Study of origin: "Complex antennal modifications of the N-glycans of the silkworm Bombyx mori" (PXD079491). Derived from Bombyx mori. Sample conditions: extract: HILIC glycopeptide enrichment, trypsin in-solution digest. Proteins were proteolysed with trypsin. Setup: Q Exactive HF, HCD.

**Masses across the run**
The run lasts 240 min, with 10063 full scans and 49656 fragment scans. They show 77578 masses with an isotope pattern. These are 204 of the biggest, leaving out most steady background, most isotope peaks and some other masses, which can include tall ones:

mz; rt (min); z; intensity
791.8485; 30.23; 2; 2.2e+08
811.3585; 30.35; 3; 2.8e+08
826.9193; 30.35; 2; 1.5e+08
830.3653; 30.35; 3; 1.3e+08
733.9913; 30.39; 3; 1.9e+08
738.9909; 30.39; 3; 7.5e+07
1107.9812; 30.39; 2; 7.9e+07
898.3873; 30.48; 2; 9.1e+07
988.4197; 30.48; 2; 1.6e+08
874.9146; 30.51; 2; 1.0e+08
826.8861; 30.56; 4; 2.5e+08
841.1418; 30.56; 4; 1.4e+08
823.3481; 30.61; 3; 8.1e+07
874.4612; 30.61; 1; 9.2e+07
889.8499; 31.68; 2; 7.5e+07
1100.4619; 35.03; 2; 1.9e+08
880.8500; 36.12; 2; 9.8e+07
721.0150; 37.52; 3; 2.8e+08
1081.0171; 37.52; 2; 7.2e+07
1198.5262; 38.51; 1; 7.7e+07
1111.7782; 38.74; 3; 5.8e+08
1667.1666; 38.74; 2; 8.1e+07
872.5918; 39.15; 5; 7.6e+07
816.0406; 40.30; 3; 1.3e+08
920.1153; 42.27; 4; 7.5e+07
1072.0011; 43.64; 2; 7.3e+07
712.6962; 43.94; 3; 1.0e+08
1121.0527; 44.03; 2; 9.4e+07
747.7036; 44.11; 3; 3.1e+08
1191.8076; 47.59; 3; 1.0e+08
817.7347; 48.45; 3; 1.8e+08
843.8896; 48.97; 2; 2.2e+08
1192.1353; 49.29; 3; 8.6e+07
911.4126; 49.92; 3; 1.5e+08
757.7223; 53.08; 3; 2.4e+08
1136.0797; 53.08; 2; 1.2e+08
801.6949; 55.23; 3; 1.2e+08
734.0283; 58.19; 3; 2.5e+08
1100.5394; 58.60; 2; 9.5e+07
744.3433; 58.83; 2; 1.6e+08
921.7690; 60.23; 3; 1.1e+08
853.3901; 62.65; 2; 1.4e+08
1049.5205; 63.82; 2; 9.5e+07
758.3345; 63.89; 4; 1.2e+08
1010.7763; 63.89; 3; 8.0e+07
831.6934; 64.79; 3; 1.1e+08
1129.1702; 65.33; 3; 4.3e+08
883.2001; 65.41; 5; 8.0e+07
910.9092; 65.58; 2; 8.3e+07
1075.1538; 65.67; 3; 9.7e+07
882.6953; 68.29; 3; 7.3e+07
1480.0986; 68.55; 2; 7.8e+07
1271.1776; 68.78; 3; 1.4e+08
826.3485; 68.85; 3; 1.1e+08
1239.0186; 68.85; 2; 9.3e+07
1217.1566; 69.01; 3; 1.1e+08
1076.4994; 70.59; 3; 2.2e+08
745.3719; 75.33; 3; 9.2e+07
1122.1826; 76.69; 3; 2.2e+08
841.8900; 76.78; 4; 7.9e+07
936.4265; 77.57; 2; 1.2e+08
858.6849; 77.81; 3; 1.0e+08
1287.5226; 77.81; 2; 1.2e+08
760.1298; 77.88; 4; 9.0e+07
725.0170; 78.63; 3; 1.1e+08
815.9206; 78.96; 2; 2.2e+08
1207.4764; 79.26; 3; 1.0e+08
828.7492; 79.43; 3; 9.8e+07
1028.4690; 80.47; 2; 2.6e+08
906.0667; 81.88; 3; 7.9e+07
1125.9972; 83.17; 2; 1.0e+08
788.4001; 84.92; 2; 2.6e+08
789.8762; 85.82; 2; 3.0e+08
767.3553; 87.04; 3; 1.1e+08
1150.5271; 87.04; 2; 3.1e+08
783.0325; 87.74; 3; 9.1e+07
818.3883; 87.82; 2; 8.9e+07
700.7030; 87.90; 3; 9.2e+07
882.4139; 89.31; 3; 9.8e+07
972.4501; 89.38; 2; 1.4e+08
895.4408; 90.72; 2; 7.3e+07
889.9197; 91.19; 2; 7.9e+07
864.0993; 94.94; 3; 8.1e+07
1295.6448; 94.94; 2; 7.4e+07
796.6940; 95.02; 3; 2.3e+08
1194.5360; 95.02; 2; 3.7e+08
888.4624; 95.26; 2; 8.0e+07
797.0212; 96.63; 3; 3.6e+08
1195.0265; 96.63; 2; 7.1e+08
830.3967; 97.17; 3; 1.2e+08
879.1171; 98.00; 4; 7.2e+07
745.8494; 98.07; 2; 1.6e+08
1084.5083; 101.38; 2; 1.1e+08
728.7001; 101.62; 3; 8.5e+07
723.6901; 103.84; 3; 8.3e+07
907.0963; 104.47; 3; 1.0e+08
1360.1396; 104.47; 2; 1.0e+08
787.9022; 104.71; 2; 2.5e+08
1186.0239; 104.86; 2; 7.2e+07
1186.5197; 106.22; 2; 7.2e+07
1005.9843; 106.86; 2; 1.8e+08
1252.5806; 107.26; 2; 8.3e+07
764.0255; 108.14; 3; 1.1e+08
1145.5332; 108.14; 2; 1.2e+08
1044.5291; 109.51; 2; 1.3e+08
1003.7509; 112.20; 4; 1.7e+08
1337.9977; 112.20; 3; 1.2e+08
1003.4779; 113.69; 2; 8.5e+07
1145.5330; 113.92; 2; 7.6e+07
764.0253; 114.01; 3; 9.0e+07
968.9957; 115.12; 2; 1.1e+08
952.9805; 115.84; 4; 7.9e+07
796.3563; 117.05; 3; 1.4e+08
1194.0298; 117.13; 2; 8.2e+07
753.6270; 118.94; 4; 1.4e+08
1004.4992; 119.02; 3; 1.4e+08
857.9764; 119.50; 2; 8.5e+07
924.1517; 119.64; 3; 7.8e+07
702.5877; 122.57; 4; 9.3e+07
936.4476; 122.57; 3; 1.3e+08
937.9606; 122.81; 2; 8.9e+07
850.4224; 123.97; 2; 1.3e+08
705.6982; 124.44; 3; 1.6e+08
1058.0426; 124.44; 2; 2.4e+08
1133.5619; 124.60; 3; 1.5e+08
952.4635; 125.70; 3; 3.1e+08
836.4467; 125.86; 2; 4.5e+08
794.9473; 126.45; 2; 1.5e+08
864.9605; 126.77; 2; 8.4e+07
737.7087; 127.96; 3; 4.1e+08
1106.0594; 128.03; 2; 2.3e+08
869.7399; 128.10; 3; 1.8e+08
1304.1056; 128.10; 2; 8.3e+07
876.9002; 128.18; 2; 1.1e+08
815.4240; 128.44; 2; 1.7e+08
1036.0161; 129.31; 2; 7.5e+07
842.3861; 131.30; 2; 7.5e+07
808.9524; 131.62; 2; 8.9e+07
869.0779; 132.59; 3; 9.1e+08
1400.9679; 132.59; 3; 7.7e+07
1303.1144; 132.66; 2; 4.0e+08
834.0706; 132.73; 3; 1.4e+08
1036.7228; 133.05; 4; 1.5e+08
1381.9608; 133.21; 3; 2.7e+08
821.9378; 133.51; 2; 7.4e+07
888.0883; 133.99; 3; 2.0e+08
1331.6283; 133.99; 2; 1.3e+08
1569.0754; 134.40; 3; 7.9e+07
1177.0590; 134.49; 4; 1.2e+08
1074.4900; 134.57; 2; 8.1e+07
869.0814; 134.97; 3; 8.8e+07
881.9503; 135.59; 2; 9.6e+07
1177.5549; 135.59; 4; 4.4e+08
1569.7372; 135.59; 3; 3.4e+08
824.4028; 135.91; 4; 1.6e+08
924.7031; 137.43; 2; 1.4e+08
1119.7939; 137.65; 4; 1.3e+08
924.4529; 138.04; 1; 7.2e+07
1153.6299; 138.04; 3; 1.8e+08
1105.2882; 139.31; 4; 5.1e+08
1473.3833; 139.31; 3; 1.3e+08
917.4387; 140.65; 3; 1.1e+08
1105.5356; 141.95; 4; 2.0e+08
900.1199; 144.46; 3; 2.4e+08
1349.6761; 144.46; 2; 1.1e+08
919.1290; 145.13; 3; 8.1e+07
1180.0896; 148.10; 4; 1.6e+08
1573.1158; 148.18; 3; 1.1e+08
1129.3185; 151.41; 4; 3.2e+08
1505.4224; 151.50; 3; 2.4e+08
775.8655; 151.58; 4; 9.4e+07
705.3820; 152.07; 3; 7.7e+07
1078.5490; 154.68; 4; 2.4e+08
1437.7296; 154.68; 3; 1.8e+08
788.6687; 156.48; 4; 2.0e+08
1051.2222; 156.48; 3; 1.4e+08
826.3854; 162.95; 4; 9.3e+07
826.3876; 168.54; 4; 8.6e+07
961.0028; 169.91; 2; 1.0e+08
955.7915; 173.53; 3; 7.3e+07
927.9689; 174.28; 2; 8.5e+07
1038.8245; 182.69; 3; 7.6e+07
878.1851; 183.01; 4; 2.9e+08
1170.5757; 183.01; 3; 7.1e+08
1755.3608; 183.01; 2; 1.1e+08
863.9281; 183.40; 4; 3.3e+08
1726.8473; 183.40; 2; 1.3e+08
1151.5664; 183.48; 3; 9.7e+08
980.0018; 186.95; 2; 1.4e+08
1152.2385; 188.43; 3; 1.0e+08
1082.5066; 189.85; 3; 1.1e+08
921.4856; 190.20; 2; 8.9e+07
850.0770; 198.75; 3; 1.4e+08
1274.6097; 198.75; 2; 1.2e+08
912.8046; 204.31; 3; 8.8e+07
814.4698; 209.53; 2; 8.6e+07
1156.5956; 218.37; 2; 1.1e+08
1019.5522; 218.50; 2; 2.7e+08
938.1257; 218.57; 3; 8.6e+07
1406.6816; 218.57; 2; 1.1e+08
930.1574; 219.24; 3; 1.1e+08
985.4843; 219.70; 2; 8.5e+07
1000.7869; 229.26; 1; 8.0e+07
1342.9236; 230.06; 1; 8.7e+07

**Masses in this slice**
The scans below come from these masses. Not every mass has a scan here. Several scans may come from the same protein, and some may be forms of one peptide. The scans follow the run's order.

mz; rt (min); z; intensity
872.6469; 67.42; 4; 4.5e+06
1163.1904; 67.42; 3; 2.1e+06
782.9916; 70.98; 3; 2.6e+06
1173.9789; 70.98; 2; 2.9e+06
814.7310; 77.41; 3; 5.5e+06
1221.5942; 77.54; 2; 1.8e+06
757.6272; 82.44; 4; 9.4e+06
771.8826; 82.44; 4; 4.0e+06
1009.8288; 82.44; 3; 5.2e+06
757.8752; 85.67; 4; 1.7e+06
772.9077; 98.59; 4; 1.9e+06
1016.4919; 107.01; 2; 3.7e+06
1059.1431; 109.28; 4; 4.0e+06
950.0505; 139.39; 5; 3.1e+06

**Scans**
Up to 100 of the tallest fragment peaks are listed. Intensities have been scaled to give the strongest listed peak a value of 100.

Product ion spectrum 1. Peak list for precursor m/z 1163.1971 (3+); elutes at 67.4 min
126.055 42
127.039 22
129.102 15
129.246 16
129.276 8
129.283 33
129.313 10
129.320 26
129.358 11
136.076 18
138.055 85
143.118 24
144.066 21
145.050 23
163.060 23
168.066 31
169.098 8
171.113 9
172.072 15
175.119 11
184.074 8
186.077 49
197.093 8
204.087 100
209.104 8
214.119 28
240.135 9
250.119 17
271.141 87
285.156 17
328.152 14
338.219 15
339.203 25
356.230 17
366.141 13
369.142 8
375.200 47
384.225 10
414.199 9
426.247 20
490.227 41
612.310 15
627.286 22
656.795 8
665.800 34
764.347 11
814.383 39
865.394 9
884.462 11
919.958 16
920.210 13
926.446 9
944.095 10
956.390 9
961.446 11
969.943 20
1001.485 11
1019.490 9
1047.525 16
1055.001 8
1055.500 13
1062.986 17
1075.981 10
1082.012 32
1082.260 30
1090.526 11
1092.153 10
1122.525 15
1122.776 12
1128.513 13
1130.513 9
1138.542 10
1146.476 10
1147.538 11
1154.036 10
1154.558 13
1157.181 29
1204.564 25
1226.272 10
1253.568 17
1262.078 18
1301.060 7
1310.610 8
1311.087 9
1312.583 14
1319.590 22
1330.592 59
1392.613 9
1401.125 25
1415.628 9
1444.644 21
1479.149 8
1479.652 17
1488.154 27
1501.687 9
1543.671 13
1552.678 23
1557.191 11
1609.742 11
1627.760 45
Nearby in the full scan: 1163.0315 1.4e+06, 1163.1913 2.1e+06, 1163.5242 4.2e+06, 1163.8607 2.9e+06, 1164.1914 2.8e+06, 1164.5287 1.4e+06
Interpreted peaks:
y4 375.200
y5 490.227
y6 627.286
y7 764.347
y8 865.394
y13 1330.592
y13^2 665.800
y16 1627.760
y16^2 814.383
y19^2 969.943
y20^2 1019.490
y21^2 1055.001
y22^2 1090.526
y23^2 1147.538
y24^2 1204.564
y25^2 1262.078
y26^2 1319.590
y27^2 1401.125
y28^2 1444.644
y29^2 1488.154
y30^2 1552.678
y32^3 1092.153
b2 214.119
b3 271.141
b4 384.225
b30^2 1557.191
y1-18 129.102
y13-18 1312.583
y13-18^2 656.795
y16-18 1609.742
y22-17^2 1082.012
y23-18^2 1138.542
y25-17^2 1253.568
y26-17^2 1311.087
y27-17^2 1392.613
y29-18^2 1479.149
y29-17^2 1479.652
y30-18^2 1543.671
b2-17 197.093
a4 356.230
precursor-18^3 1157.181
internal GI-28 143.118
internal GI 171.113
internal NG 172.072
internal NGI 285.156
internal NGIE 414.199
Imm-Y 136.076
y21^2+i 1055.500
Best candidate: VNGIESSYDDNNAAVSSHPSIPSGSHTHHN[Deamidated]GGNK
Assignment confidence: almost certain, 99%
Competing matches: n/a

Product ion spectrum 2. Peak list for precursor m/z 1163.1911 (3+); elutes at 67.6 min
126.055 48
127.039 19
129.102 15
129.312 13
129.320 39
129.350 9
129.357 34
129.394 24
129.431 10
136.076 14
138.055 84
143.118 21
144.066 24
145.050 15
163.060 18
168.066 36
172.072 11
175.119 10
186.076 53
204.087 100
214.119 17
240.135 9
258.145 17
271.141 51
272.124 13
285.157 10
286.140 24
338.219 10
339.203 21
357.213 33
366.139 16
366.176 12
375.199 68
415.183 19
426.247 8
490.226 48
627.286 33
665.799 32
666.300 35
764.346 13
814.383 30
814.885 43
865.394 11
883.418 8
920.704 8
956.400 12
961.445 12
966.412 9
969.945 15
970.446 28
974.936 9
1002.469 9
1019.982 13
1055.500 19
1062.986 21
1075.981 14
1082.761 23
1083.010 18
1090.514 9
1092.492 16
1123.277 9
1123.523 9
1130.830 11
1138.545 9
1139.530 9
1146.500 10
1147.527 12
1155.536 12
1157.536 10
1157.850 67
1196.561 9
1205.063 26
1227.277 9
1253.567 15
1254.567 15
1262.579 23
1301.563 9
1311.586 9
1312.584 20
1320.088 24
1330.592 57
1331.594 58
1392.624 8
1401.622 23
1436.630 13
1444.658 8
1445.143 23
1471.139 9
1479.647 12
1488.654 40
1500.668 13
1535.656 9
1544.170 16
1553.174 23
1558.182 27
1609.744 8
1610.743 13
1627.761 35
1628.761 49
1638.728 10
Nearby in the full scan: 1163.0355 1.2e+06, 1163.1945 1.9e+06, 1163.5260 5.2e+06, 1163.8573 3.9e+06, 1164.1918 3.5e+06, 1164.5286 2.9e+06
Same precursor as scan 1 and at about the same time. The peaks in common include scan 1's y7, y8, y13, y13^2, y16, y16^2, y19^2 and y22^2.
Interpreted peaks:
y4 375.199
y5 490.226
y6 627.286
y7 764.346
y8 865.394
y11 1146.500
y13 1330.592
y13^2 665.799
y16 1627.761
y16^2 814.383
y19^2 969.945
y22^2 1090.514
b2 214.119
b3 271.141
y1-18 129.102
y13-18 1312.584
y16-18 1609.744
y16-17 1610.743
y25-17^2 1253.567
y29-17^2 1479.647
y30-17^2 1544.170
internal AVS-18 240.135
internal AVS 258.145
internal NGI 285.157
Imm-Y 136.076
y13^2+i 666.300
y16^2+i 814.885
y19^2+i 970.446
y13+i 1331.594
y16+i 1628.761
Best candidate: VNGIESSYDDNNAAVSSHPSIPSGSHTHHN[Deamidated]GGNK
Assignment confidence: highly likely, 90%
Competing matches: n/a

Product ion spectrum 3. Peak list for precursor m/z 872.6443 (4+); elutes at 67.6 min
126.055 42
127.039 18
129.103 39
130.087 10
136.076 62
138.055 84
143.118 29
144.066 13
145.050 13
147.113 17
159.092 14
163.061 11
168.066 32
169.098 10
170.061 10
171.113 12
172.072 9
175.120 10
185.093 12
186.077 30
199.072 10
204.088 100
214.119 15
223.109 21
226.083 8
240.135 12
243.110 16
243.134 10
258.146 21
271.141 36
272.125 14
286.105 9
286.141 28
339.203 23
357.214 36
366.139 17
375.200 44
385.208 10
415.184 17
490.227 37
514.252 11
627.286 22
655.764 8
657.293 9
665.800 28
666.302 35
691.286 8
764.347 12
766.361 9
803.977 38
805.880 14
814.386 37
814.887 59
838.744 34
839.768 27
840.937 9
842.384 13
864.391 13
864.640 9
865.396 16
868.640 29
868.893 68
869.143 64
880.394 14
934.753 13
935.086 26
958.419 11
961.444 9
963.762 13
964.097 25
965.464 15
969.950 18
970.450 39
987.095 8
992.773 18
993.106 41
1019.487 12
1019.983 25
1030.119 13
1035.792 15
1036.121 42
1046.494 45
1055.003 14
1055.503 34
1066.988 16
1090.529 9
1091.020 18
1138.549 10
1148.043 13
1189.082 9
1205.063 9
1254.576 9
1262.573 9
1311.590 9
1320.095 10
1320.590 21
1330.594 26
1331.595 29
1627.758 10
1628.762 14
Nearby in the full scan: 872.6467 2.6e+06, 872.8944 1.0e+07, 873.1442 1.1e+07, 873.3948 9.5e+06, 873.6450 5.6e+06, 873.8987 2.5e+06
Same neutral mass as scan 2, at another charge and at about the same time. Recurring here: that scan's y7, y8, y13, y13^2, y16, y16^2, y19^2 and y22^2.
Interpreted peaks:
y1 147.113
y4 375.200
y5 490.227
y6 627.286
y7 764.347
y8 865.396
y13 1330.594
y13^2 665.800
y16 1627.758
y16^2 814.386
y19^2 969.950
y20^2 1019.487
y21^2 1055.003
y22^2 1090.529
b2 214.119
b3 271.141
y1-18 129.103
y1-17 130.087
y13-17^2 657.293
y16-17^2 805.880
y21-17^2 1046.494
internal AVS-18 240.135
internal AVS 258.146
internal SIPS 385.208
Imm-Y 136.076
y13^2+i 666.302
y16^2+i 814.887
y19^2+i 970.450
y20^2+i 1019.983
y21^2+i 1055.503
y13+i 1331.595
y16+i 1628.762
Best candidate: VNGIESSYDDNNAAVSSHPSIPSGSHTHHN[Deamidated]GGNK
Assignment confidence: highly likely, 90%
Competing matches: n/a

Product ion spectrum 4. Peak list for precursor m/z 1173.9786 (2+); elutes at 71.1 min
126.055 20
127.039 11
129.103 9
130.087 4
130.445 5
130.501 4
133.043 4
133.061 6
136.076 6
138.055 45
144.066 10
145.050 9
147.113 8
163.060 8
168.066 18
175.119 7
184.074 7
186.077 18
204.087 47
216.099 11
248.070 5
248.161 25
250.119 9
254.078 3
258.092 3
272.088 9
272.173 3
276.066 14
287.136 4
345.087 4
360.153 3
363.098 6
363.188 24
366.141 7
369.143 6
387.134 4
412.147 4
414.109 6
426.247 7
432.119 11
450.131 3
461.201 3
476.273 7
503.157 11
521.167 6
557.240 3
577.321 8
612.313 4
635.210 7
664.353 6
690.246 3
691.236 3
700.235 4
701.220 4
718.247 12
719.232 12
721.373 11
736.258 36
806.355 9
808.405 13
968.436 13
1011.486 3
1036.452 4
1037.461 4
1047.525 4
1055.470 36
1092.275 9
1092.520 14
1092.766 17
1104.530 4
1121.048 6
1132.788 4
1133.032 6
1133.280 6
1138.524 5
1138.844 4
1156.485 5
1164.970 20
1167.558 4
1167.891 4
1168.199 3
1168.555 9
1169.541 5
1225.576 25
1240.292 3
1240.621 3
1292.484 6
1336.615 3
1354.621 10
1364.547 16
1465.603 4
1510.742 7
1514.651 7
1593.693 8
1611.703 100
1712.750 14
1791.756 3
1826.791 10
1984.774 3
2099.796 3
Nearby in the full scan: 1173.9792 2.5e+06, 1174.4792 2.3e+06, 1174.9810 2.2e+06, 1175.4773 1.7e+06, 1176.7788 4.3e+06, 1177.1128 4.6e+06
Interpreted peaks:
y1 147.113
y2 248.161
y3 363.188
y4 476.273
y5 577.321
y6 664.353
y7 721.373
y8 808.405
y9 968.436
y10 1055.470
y11 1168.555
y12 1225.576
y13 1354.621
y14 1514.651
y15 1611.703
y15^2 806.355
y16 1712.750
y17 1826.791
y20^2 1036.452
b2 276.066
b3 363.098
b4 450.131
b5 521.167
b6 635.210
b7 736.258
b12 1292.484
b19 1984.774
b20 2099.796
y1-18 129.103
y1-17 130.087
y10-18 1037.461
y13-18 1336.615
y15-18 1593.693
b3-18 345.087
b4-18 432.119
b5-18 503.157
b7-18 718.247
b7-17 719.232
a2 248.070
precursor-18^2 1164.970
internal NT 216.099
internal PC[Carbamidomethyl] 258.092
internal ANT 287.136
internal SSAN 360.153
internal PC[Carbamidomethyl]E 387.134
internal PC[Carbamidomethyl]EGL 557.240
Imm-C(cam) 133.043
Best candidate: DC[Carbamidomethyl]SSANTPC[Carbamidomethyl]EGLSC[Carbamidomethyl]SGSTIDTK
Assignment confidence: almost certain, 99%
Competing matches: n/a

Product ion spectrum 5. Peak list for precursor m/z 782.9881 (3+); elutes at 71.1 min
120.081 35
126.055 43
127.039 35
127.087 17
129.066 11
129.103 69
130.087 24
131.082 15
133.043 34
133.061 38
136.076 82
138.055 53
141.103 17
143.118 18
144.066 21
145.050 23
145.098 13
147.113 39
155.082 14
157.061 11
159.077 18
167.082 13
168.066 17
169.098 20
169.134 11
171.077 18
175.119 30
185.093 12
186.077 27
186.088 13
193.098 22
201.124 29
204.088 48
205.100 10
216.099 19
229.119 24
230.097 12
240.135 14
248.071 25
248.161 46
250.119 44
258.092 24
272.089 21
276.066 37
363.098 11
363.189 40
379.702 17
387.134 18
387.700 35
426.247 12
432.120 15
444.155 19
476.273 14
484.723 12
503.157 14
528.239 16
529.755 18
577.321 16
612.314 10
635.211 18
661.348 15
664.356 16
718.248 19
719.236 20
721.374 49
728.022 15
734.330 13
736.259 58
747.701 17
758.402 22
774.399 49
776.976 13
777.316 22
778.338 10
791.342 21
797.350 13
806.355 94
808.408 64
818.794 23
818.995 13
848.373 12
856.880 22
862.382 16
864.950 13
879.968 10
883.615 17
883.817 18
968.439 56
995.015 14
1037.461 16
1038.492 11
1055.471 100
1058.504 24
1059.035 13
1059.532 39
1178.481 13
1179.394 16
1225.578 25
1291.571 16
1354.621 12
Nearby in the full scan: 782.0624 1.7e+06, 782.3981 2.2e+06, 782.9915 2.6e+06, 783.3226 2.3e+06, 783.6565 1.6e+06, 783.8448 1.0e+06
Same neutral mass as scan 4, at another charge and at about the same time. The peaks in common include scan 4's y6, y7, y8, y9, y10, y12, y13 and y15^2.
Interpreted peaks:
y1 147.113
y2 248.161
y3 363.189
y4 476.273
y5 577.321
y6 664.356
y7 721.374
y8 808.408
y9 968.439
y9^2 484.723
y10 1055.471
y10^2 528.239
y12 1225.578
y13 1354.621
y15^2 806.355
y16^2 856.880
b2 276.066
b3 363.098
b6 635.211
b7 736.259
y1-18 129.103
y1-17 130.087
y10-18 1037.461
y15-18^2 797.350
y16-17^2 848.373
b4-18 432.120
b5-18 503.157
b7-18 718.248
b7-17 719.236
a2 248.071
precursor-17^3 777.316
internal PC[Carbamidomethyl]E 387.134
internal PC[Carbamidomethyl]EG 444.155
Imm-C(cam) 133.043
Best candidate: DC[Carbamidomethyl]SSANTPC[Carbamidomethyl]EGLSC[Carbamidomethyl]SGSTIDTK
Assignment confidence: almost certain, 99%
Competing matches: n/a
Further peaks fit a co-eluting peptide: SADDSATTAKDDIPVAPETSDDK (3+, m/z 783.70): b2 159.077, y7 791.342, y8 862.382, y10 1058.504, b12 1178.481, b13 1291.571

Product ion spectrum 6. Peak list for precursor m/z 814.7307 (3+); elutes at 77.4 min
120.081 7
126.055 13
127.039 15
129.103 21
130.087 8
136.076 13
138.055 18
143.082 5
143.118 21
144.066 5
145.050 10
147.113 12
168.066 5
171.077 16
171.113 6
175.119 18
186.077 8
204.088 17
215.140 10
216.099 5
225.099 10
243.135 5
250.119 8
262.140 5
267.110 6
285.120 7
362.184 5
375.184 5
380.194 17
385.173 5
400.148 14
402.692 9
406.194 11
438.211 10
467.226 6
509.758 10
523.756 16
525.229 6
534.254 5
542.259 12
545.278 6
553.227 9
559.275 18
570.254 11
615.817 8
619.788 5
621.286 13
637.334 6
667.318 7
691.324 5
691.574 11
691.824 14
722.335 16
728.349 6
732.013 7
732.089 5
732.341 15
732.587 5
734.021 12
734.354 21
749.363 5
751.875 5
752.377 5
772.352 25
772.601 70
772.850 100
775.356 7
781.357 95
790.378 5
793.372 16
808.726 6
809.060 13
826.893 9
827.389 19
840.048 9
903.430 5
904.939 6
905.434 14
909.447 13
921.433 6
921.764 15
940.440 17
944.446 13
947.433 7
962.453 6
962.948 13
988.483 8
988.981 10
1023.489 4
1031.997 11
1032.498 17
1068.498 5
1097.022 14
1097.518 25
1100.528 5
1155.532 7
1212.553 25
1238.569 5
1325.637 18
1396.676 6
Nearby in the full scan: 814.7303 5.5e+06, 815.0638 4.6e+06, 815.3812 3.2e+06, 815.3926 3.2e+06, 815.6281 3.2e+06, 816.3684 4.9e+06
Interpreted peaks:
y1 147.113
y2 262.140
y4 406.194
y5 534.254
y6 621.286
y7 722.335
y8 793.372
y9 940.440
y10 1068.498
y11 1155.532
y12 1212.553
y13 1325.637
y14 1396.676
y18^2 903.430
y20^2 988.483
y21^2 1031.997
y22^2 1100.528
y22^3 734.021
b2 243.135
b3 380.194
b4 467.226
b6 637.334
b9 909.447
b10^2 523.756
b11^2 559.275
b12^2 615.817
b15^2 751.875
y1-18 129.103
y1-17 130.087
y8-18 775.356
y21-17^2 1023.489
b3-18 362.184
a2 215.140
precursor-18^3 808.726
precursor-17^3 809.060
Imm-F 120.081
y22^3+i 734.354
b15^2+i 752.377
y20^2+i 988.981
y21^2+i 1032.498
Best candidate: LEHSGLGTNHALGSQFATSQGSDK
Assignment confidence: almost certain, 99%
Competing matches: n/a

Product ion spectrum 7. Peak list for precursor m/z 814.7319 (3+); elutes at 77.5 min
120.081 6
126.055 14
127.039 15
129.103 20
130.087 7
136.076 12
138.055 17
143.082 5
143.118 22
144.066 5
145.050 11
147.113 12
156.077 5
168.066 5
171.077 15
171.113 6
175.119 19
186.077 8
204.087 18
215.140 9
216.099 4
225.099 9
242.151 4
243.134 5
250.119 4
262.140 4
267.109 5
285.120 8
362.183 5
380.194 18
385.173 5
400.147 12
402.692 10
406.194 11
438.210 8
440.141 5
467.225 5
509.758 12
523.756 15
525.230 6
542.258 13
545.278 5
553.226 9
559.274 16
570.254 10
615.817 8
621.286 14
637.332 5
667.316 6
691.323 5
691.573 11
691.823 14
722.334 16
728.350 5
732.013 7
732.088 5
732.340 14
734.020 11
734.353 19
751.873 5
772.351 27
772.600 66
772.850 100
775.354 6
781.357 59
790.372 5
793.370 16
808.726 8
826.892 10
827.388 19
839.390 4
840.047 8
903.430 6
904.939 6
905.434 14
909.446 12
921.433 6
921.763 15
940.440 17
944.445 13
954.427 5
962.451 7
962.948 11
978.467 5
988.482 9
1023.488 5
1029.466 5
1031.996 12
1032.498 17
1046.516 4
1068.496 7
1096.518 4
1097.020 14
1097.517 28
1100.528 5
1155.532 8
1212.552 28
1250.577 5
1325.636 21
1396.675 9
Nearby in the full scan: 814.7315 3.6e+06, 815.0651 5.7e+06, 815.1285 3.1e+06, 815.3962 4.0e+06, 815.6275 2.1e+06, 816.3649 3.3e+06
Same precursor as scan 6 and at about the same time. The peaks in common include that scan's y12, y13, y14, y18^2, y20^2, y21^2, y22^2 and y22^3.
Interpreted peaks:
y1 147.113
y2 262.140
y4 406.194
y6 621.286
y7 722.334
y8 793.370
y9 940.440
y10 1068.496
y11 1155.532
y12 1212.552
y13 1325.636
y14 1396.675
y18^2 903.430
y20^2 988.482
y21^2 1031.996
y22^2 1100.528
y22^3 734.020
b2 243.134
b3 380.194
b4 467.225
b6 637.332
b9 909.446
b10^2 523.756
b11^2 559.274
b12^2 615.817
b15^2 751.873
y1-18 129.103
y1-17 130.087
y8-18 775.354
y21-17^2 1023.488
b3-18 362.183
a2 215.140
precursor-18^3 808.726
internal ALG 242.151
Imm-F 120.081
y22^3+i 734.353
y21^2+i 1032.498
Best candidate: LEHSGLGTNHALGSQFATSQGSDK
Assignment confidence: almost certain, 99%
Competing matches: n/a

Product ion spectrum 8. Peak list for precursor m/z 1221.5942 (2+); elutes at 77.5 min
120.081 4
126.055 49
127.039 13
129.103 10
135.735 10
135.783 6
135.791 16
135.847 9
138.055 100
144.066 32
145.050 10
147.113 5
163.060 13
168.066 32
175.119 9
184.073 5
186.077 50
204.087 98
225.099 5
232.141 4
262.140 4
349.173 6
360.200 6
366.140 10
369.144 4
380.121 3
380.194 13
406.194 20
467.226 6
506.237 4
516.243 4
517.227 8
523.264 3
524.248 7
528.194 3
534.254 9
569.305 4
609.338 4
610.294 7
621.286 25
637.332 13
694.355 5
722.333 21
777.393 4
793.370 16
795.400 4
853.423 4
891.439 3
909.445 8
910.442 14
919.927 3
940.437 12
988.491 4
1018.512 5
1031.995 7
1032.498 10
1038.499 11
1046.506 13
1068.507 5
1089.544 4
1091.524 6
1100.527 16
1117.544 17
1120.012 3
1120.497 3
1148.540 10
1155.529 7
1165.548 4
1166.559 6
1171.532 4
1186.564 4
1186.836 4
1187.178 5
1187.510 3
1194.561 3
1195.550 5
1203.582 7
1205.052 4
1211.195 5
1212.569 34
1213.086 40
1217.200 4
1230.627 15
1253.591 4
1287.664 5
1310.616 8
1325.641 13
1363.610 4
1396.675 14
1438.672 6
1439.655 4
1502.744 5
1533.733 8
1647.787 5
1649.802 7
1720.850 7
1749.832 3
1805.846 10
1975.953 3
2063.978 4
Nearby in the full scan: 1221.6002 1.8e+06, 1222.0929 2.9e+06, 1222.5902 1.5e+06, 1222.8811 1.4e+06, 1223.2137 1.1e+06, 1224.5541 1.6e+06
The same neutral mass as scan 7, in a different charge state and at about the same time. Shared peaks include scan 7's y8, y9, y10, y11, y13, y14, y21^2 and y22^2.
Interpreted peaks:
y1 147.113
y2 262.140
y3 349.173
y4 406.194
y5 534.254
y6 621.286
y7 722.333
y8 793.370
y9 940.437
y10 1068.507
y11 1155.529
y13 1325.641
y14 1396.675
y15 1533.733
y16 1647.787
y18 1805.846
y20 1975.953
y21^2 1031.995
y22^2 1100.527
b3 380.194
b4 467.226
b5 524.248
b6 637.332
b7 694.355
b8 795.400
b9 909.445
b10 1046.506
b11 1117.544
b12 1230.627
b15 1502.744
b16 1649.802
b17 1720.850
b23^2 1148.540
y1-18 129.103
y5-18 516.243
y5-17 517.227
y22-18^2 1091.524
b5-18 506.237
b8-18 777.393
b9-18 891.439
b21-18^2 1038.499
a6 609.338
a10 1018.512
a11 1089.544
precursor-17^2 1213.086
internal HS 225.099
Imm-F 120.081
y21^2+i 1032.498
Best candidate: LEHSGLGTNHALGSQFATSQGSDK
Assignment confidence: almost certain, 99%
Competing matches: n/a

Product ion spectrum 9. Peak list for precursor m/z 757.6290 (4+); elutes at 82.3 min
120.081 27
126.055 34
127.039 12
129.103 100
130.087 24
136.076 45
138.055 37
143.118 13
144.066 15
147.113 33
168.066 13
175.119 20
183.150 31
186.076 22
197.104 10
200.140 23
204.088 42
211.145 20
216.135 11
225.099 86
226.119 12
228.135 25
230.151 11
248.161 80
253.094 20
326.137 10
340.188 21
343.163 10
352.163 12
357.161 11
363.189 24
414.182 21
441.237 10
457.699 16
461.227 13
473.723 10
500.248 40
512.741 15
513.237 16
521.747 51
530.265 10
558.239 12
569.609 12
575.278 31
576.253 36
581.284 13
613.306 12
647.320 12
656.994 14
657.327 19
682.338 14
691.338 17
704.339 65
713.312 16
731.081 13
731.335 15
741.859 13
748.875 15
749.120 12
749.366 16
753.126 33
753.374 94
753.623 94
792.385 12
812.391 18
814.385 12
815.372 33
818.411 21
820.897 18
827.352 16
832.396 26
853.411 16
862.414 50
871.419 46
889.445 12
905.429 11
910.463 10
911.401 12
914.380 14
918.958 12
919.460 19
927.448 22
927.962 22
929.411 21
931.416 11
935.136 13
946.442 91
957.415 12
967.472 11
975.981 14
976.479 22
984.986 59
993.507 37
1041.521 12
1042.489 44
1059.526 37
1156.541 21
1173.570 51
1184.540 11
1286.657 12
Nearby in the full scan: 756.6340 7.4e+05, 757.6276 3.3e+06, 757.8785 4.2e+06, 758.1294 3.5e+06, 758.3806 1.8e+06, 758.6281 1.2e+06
Interpreted peaks:
y1 147.113
y2 248.161
y3 363.189
y4 500.248
y5 647.320
y6 704.339
y7 832.396
y8 946.442
y8^2 473.723
y9 1059.526
y9^2 530.265
y10 1173.570
y11 1286.657
y18^2 993.507
y24^3 889.445
y25^3 935.136
b2 225.099
b4 461.227
b5 576.253
b6 713.312
b6^2 357.161
b7 827.352
b7^2 414.182
b8 914.380
b8^2 457.699
b9 1042.489
b9^2 521.747
b12^2 691.338
b13^2 741.859
b14^2 792.385
b15^2 820.897
b16^2 871.419
b16^3 581.284
b17^2 927.962
b18^2 984.986
b18^3 656.994
b19^2 1041.521
b25^3 927.448
y1-18 129.103
y1-17 130.087
y2-18 230.151
y7-18 814.385
y7-17 815.372
y8-17 929.411
y10-17 1156.541
b5-18 558.239
b9-18^2 512.741
b9-17^2 513.237
b12-18^2 682.338
b15-17^2 812.391
b16-18^2 862.414
b17-18^2 918.958
b17-17^2 919.460
b18-18^2 975.981
b18-17^2 976.479
a2 197.104
precursor-18^4 753.126
precursor-17^4 753.374
internal PL-28 183.150
internal LN-28 200.140
internal PL 211.145
internal SK 216.135
internal LN 228.135
internal DH 253.094
internal PLE 340.188
internal HVD 352.163
internal PLET 441.237
Imm-F 120.081
b18^3+i 657.327
precursor-17^4+i 753.623
Best candidate: HSHVDHNSKPLETTGTLNLNQGFHDTK
Assignment confidence: almost certain, 99%
Competing matches: n/a

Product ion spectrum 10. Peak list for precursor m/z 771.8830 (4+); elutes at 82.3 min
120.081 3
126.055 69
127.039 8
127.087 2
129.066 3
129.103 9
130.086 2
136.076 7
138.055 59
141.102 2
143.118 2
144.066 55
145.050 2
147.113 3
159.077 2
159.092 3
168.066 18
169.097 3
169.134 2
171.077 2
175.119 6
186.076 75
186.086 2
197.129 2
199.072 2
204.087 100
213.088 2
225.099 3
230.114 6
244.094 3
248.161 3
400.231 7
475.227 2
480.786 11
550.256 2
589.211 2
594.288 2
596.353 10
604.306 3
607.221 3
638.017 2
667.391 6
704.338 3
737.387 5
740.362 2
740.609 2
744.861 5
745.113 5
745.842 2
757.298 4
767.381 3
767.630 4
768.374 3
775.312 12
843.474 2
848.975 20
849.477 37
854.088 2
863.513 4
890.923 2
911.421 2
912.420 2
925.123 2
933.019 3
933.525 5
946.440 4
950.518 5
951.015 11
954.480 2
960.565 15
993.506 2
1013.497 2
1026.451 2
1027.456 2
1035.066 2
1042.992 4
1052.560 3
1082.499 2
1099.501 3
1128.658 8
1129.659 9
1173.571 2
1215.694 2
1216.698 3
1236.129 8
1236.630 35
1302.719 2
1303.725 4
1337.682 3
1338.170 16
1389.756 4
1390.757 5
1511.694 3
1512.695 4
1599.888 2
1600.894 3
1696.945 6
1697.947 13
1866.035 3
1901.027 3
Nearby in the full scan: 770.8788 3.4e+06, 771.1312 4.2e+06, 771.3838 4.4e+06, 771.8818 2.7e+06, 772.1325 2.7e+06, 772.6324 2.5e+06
Interpreted peaks:
y1 147.113
y2 248.161
y6 704.338
y8 946.440
y10 1173.571
y18^2 993.506
b2 225.099
b9 1099.501
b9^2 550.256
b18^2 1013.497
y1-18 129.103
y1-17 130.086
b16-18^2 890.923
precursor-18^4 767.381
precursor-17^4 767.630
Imm-F 120.081
Best candidate: HSHVDH[Carbamidomethyl]NSKPLETTGTLNLNQGFHDTK
Assignment confidence: less likely, 15%
Competing matches: HSH[Carbamidomethyl]VDHNSKPLETTGTLNLNQGFHDTK [less likely, 15%]
The doubt is over which residue is modified.

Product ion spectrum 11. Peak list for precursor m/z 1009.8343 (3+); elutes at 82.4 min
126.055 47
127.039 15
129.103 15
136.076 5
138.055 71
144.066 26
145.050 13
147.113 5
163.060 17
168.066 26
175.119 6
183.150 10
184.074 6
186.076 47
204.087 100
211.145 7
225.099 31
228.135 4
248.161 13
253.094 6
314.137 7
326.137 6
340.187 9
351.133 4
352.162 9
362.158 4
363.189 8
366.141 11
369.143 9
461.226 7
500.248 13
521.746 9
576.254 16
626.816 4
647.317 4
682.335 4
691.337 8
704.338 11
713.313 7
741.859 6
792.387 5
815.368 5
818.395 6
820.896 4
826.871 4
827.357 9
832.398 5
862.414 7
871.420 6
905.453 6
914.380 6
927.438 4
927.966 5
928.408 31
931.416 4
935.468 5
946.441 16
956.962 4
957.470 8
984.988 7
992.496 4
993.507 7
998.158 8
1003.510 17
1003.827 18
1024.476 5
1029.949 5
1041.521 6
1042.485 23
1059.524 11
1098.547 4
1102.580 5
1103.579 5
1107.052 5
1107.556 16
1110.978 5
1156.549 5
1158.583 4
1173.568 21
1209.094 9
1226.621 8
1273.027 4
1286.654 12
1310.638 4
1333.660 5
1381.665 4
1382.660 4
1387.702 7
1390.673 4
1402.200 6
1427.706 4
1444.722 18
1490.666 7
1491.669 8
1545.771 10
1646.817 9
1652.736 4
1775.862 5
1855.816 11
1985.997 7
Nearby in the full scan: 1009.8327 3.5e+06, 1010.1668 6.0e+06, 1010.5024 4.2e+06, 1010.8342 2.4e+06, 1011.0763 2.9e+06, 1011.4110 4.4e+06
The same neutral mass as scan 9, in a different charge state and at about the same time. Recurring here: that scan's y5, y6, y7, y8, y9, y10, y11 and y18^2.
Interpreted peaks:
y1 147.113
y2 248.161
y3 363.189
y4 500.248
y5 647.317
y6 704.338
y7 832.398
y8 946.441
y9 1059.524
y10 1173.568
y11 1286.654
y12 1387.702
y13 1444.722
y14 1545.771
y15 1646.817
y16 1775.862
y18 1985.997
y18^2 993.507
y22^2 1226.621
y24^2 1333.660
y25^2 1402.200
b2 225.099
b3 362.158
b4 461.226
b5 576.254
b6 713.313
b7 827.357
b9 1042.485
b9^2 521.746
b11^2 626.816
b12 1381.665
b12^2 691.337
b13^2 741.859
b14^2 792.387
b15^2 820.896
b16^2 871.420
b17^2 927.966
b18^2 984.988
b19^2 1041.521
b20^2 1098.547
b25^2 1390.673
y1-18 129.103
y7-17 815.368
y10-17 1156.549
y13-17 1427.706
b9-18 1024.476
b12-18^2 682.335
b16-18^2 862.414
precursor-18^3 1003.827
internal PLE 340.187
internal HVD 352.162
b12+i 1382.660
Best candidate: HSHVDHNSKPLETTGTLNLNQGFHDTK
Assignment confidence: almost certain, 99%
Competing matches: n/a

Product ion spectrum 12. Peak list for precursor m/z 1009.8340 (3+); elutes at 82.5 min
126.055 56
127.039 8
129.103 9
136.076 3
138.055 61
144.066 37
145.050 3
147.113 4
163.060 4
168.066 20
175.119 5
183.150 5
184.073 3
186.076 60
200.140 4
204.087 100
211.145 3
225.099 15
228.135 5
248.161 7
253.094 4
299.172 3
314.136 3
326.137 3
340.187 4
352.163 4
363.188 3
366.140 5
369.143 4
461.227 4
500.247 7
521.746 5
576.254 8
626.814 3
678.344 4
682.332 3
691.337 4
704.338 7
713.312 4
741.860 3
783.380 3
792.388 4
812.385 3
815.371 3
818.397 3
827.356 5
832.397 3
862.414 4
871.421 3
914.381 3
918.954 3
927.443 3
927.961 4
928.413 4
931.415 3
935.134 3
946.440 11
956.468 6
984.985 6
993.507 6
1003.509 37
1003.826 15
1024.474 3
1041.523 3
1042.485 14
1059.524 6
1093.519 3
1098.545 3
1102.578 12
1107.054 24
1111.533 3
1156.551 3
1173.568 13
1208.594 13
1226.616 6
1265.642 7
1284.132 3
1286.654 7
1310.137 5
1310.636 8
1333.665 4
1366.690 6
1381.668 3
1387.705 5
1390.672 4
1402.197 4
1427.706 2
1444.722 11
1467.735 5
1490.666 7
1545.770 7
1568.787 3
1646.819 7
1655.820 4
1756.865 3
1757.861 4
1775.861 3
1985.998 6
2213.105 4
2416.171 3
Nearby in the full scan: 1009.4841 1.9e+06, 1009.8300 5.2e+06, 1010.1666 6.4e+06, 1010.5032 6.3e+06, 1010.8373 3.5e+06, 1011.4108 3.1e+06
Same precursor as scan 11 and at about the same time. The peaks in common include that scan's y14, y15, y16, y18, y18^2, y22^2, y24^2 and y25^2.
Interpreted peaks:
y1 147.113
y2 248.161
y3 363.188
y4 500.247
y6 704.338
y7 832.397
y8 946.440
y9 1059.524
y10 1173.568
y11 1286.654
y12 1387.705
y13 1444.722
y14 1545.770
y15 1646.819
y16 1775.861
y18 1985.998
y18^2 993.507
y22^2 1226.616
y23^2 1284.132
y24^2 1333.665
y25^2 1402.197
y25^3 935.134
b2 225.099
b4 461.227
b5 576.254
b6 713.312
b7 827.356
b8 914.381
b9 1042.485
b9^2 521.746
b11^2 626.814
b12 1381.668
b12^2 691.337
b13^2 741.860
b14^2 792.388
b16^2 871.421
b17^2 927.961
b18^2 984.985
b19^2 1041.523
b20^2 1098.545
b25^2 1390.672
y1-18 129.103
y7-17 815.371
y10-17 1156.551
y13-17 1427.706
y16-18 1757.861
b9-18 1024.474
b12-18^2 682.332
b14-18^2 783.380
b15-17^2 812.385
b16-18^2 862.414
b17-18^2 918.954
precursor-18^3 1003.826
internal PLE 340.187
internal HVD 352.163
Best candidate: HSHVDHNSKPLETTGTLNLNQGFHDTK
Assignment confidence: almost certain, 99%
Competing matches: n/a

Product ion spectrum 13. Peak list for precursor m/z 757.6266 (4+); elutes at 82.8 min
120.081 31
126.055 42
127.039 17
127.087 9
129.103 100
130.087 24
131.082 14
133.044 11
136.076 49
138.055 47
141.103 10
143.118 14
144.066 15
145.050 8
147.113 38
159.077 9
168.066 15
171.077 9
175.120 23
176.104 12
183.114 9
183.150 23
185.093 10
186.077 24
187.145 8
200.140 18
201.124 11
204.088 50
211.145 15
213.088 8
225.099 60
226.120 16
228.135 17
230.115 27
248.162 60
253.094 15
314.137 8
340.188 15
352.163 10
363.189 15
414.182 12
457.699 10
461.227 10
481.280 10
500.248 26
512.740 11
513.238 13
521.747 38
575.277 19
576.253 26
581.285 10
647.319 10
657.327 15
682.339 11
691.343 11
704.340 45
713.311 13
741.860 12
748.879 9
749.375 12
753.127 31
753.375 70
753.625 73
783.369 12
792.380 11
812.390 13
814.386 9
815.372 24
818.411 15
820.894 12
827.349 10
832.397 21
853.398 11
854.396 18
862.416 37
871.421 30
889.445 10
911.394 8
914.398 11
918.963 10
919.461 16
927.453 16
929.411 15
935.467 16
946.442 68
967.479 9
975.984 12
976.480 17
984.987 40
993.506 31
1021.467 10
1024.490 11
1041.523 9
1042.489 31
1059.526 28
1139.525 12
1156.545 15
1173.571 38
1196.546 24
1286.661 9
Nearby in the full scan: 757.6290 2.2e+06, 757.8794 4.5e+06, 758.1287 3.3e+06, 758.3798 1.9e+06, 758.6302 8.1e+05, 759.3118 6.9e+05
Same neutral mass as scan 12, at another charge and at about the same time. Recurring here: scan 12's y4, y6, y7, y8, y9, y10, y11 and y18^2.
Interpreted peaks:
y1 147.113
y2 248.162
y3 363.189
y4 500.248
y5 647.319
y6 704.340
y7 832.397
y8 946.442
y9 1059.526
y10 1173.571
y11 1286.661
y18^2 993.506
y24^3 889.445
b2 225.099
b4 461.227
b5 576.253
b6 713.311
b7 827.349
b7^2 414.182
b8 914.398
b8^2 457.699
b9 1042.489
b9^2 521.747
b10 1139.525
b12^2 691.343
b13^2 741.860
b14^2 792.380
b15^2 820.894
b16^2 871.421
b16^3 581.285
b18^2 984.987
b19^2 1041.523
b25^3 927.453
y1-18 129.103
y1-17 130.087
y7-18 814.386
y7-17 815.372
y8-17 929.411
y10-17 1156.545
b9-18^2 512.740
b9-17^2 513.238
b12-18^2 682.339
b14-18^2 783.369
b15-17^2 812.390
b16-18^2 862.416
b17-18^2 918.963
b17-17^2 919.461
b18-18^2 975.984
b18-17^2 976.480
precursor-18^4 753.127
precursor-17^4 753.375
internal TG-28 131.082
internal TG 159.077
internal PL-28 183.150
internal LN-28 200.140
internal PL 211.145
internal LN 228.135
internal DH 253.094
internal PLE 340.188
internal HVD 352.163
Imm-F 120.081
precursor-17^4+i 753.625
Best candidate: HSHVDHNSKPLETTGTLNLNQGFHDTK
Assignment confidence: almost certain, 99%
Competing matches: n/a

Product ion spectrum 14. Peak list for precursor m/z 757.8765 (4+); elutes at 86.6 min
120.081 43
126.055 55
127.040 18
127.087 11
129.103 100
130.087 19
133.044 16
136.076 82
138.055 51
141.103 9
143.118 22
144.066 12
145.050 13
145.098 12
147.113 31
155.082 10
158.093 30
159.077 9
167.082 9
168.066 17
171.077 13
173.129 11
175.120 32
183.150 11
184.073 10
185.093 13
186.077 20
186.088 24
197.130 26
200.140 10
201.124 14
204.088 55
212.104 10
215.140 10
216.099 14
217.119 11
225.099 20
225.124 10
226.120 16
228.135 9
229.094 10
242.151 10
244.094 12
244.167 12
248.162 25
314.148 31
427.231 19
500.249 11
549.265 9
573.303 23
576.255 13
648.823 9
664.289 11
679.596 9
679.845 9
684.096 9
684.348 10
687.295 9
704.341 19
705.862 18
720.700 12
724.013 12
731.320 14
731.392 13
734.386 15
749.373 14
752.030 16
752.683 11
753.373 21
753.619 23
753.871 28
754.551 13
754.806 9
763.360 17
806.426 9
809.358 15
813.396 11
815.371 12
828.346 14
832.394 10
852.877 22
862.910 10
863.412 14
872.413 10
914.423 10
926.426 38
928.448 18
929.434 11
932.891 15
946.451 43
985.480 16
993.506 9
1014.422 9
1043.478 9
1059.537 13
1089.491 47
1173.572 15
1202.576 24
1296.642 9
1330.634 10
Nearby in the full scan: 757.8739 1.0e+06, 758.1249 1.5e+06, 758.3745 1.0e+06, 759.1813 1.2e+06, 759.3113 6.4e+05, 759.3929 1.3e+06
Against scan 9, this peptide measures about 0.99 Da heavier. Shared peaks include that scan's y2, y4, y6, y7, y8, y9, y10 and y18^2. Shifted by that mass, divided by the ion's charge: that scan's b7 to 828.346, b9 to 1043.478, b17^2 to 928.448, b18^2 to 985.480.
Interpreted peaks:
y1 147.113
y2 248.162
y4 500.249
y6 704.341
y7 832.394
y8 946.451
y9 1059.537
y10 1173.572
y18^2 993.506
y20^3 734.386
b2 225.099
b5 576.255
b7 828.346
b9 1043.478
b17^2 928.448
b18^2 985.480
y1-18 129.103
y1-17 130.087
y7-17 815.371
b16-18^2 862.910
b16-17^2 863.412
precursor-18^4 753.373
precursor-17^4 753.619
Imm-F 120.081
precursor-17^4+i 753.871
Best candidate: HSHVDHN[Deamidated]SKPLETTGTLNLNQGFHDTK
Assignment confidence: highly likely, 85%
Competing matches: n/a

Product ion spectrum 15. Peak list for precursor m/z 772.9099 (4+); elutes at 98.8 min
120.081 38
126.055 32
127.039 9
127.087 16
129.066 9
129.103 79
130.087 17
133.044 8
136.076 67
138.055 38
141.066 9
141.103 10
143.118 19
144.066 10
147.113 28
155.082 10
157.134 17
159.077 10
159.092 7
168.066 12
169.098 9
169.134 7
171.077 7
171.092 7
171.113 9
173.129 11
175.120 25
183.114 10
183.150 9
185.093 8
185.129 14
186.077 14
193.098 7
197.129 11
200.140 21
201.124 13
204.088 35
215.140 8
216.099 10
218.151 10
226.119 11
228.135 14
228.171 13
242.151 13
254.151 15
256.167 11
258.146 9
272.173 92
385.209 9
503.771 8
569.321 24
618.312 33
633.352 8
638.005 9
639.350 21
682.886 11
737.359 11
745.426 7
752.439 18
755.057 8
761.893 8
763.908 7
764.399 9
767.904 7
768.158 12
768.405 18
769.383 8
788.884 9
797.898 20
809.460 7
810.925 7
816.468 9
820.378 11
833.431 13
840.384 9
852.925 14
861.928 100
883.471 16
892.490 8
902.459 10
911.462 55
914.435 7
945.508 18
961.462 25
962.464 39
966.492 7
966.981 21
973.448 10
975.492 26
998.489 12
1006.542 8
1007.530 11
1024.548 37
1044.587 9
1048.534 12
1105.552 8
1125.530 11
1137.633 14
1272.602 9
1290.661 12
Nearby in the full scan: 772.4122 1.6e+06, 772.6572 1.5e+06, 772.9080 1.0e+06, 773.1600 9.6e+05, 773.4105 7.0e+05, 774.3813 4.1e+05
Interpreted peaks:
y1 147.113
y6 618.312
y8 883.471
y9 998.489
y14^2 769.383
y15^2 797.898
y17^2 861.928
y18^2 911.462
y19^2 975.492
b6 639.350
b7 752.439
b8 809.460
b10 1024.548
b11 1137.633
y1-18 129.103
y1-17 130.087
y17-18^2 852.925
y18-18^2 902.459
y19-18^2 966.492
y19-17^2 966.981
b9-18 892.490
b10-18 1006.542
b10-17 1007.530
a2 183.150
precursor-18^4 767.904
internal VGA 228.135
precursor-18^4+i 768.158
precursor-18^4+2i 768.405
Best candidate: LPTNNVLGTNIQVGAGTTSHIDHKPASTDK as its M+2 isotope
Assignment confidence: highly likely, 90%
Competing matches: n/a

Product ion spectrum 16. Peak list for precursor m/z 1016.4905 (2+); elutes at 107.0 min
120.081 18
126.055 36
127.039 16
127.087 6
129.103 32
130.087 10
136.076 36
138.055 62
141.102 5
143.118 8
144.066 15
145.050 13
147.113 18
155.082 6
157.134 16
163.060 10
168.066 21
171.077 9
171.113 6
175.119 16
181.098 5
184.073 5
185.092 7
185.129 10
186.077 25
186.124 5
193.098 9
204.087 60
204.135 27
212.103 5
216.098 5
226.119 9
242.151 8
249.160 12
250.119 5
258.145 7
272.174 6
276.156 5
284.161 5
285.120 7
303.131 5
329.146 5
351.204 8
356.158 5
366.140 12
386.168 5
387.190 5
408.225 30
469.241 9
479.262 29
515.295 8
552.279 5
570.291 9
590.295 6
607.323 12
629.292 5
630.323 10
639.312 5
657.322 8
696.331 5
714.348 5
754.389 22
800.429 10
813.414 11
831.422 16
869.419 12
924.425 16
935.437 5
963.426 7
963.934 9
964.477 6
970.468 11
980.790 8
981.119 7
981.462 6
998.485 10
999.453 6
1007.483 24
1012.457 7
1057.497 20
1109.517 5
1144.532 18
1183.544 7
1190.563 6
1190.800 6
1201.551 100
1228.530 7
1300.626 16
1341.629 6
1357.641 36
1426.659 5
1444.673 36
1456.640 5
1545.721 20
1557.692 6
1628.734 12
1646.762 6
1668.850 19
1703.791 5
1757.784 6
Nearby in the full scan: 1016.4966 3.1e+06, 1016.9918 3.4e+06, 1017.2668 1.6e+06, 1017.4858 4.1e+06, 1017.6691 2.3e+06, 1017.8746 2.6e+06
Interpreted peaks:
y1 147.113
y2 204.135
y3 351.204
y4 408.225
y5 479.262
y6 607.323
y7 754.389
y8 869.419
y9 970.468
y10 1057.497
y11 1144.532
y12 1201.551
y13 1300.626
y14 1357.641
y15 1444.673
y16 1545.721
y17 1646.762
y18 1703.791
y20^2 924.425
b2 185.129
b3 242.151
b10 831.422
y1-18 129.103
y1-17 130.087
y2-18 186.124
y6-17 590.295
y12-18 1183.544
y15-18 1426.659
b6-18 469.241
b7-18 570.291
b8-18 657.322
b9-18 714.348
b10-18 813.414
a2 157.134
precursor-18^2 1007.483
internal LG-28 143.118
internal LG 171.113
internal LGS 258.145
internal GSGT 303.131
Imm-F 120.081
Best candidate: ALGSGTTSGVGSSTDFQAGFGK
Assignment confidence: almost certain, 99%
Competing matches: n/a

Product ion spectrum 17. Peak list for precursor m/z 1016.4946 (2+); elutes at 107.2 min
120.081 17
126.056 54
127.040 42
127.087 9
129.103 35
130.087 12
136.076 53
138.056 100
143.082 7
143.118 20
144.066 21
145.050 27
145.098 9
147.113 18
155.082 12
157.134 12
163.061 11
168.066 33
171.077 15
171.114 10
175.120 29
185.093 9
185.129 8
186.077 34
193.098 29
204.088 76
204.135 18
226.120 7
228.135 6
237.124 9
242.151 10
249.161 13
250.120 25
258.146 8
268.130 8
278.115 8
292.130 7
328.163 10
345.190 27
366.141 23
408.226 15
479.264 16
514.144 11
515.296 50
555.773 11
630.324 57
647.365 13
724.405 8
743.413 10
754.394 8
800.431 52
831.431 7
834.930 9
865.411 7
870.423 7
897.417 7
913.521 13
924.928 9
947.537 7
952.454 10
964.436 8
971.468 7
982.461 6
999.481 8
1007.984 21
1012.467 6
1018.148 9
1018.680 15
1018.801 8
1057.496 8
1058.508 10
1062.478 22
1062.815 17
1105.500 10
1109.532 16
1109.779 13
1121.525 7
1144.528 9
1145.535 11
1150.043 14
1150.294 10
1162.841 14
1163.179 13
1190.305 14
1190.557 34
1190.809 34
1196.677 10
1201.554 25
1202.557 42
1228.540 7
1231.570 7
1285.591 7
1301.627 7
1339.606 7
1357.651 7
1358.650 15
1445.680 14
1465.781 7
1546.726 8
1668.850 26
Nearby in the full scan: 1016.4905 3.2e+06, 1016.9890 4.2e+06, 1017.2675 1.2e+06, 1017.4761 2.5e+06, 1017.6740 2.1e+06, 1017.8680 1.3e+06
The same precursor as scan 16 and at about the same time. Shared peaks include scan 16's y2, y4, y5, y7, y10, y11, y12 and y14.
Interpreted peaks:
y1 147.113
y2 204.135
y4 408.226
y5 479.264
y7 754.394
y10 1057.496
y11 1144.528
y12 1201.554
y14 1357.651
b2 185.129
b3 242.151
b10 831.431
y1-18 129.103
y1-17 130.087
y9-18 952.454
a2 157.134
precursor-17^2 1007.984
Imm-F 120.081
y10+i 1058.508
y11+i 1145.535
Best candidate: ALGSGTTSGVGSSTDFQAGFGK
Assignment confidence: highly likely, 90%
Competing matches: n/a

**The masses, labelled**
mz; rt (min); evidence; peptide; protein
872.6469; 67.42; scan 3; VNGIESSYDDNNAAVSSHPSIPSGSHTHHN[Deamidated]GGNK; CB10
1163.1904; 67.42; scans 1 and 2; VNGIESSYDDNNAAVSSHPSIPSGSHTHHN[Deamidated]GGNK; CB10
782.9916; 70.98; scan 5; DC[Carbamidomethyl]SSANTPC[Carbamidomethyl]EGLSC[Carbamidomethyl]SGSTIDTK; CB10
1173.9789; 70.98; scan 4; DC[Carbamidomethyl]SSANTPC[Carbamidomethyl]EGLSC[Carbamidomethyl]SGSTIDTK; CB10
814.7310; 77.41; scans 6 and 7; LEHSGLGTNHALGSQFATSQGSDK; CB10
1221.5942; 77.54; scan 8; LEHSGLGTNHALGSQFATSQGSDK; CB10
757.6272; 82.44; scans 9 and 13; HSHVDHNSKPLETTGTLNLNQGFHDTK; CB10
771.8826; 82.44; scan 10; HSHVDH[Carbamidomethyl]NSKPLETTGTLNLNQGFHDTK (only a guess); CB10, if the peptide is right
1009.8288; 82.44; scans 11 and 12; HSHVDHNSKPLETTGTLNLNQGFHDTK; CB10
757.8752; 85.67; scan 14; HSHVDHN[Deamidated]SKPLETTGTLNLNQGFHDTK; CB10
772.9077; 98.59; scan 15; LPTNNVLGTNIQVGAGTTSHIDHKPASTDK as its M+2 isotope; CB10
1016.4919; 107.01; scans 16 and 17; ALGSGTTSGVGSSTDFQAGFGK; CB10
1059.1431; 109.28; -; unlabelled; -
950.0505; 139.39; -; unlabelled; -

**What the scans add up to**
- Scans 1, 2, 3, 4, 5, 6, 7, 8, 9, 11, 12, 13, 14, 15, 16 and 17: 6 peptides of Wing disc-specific protein (CB10, Q8WPH2). These scans cover residues 245-278, 285-306, 409-435, 862-891 and 978-1023 of its 1155 residues. Scan 10 may belong here too.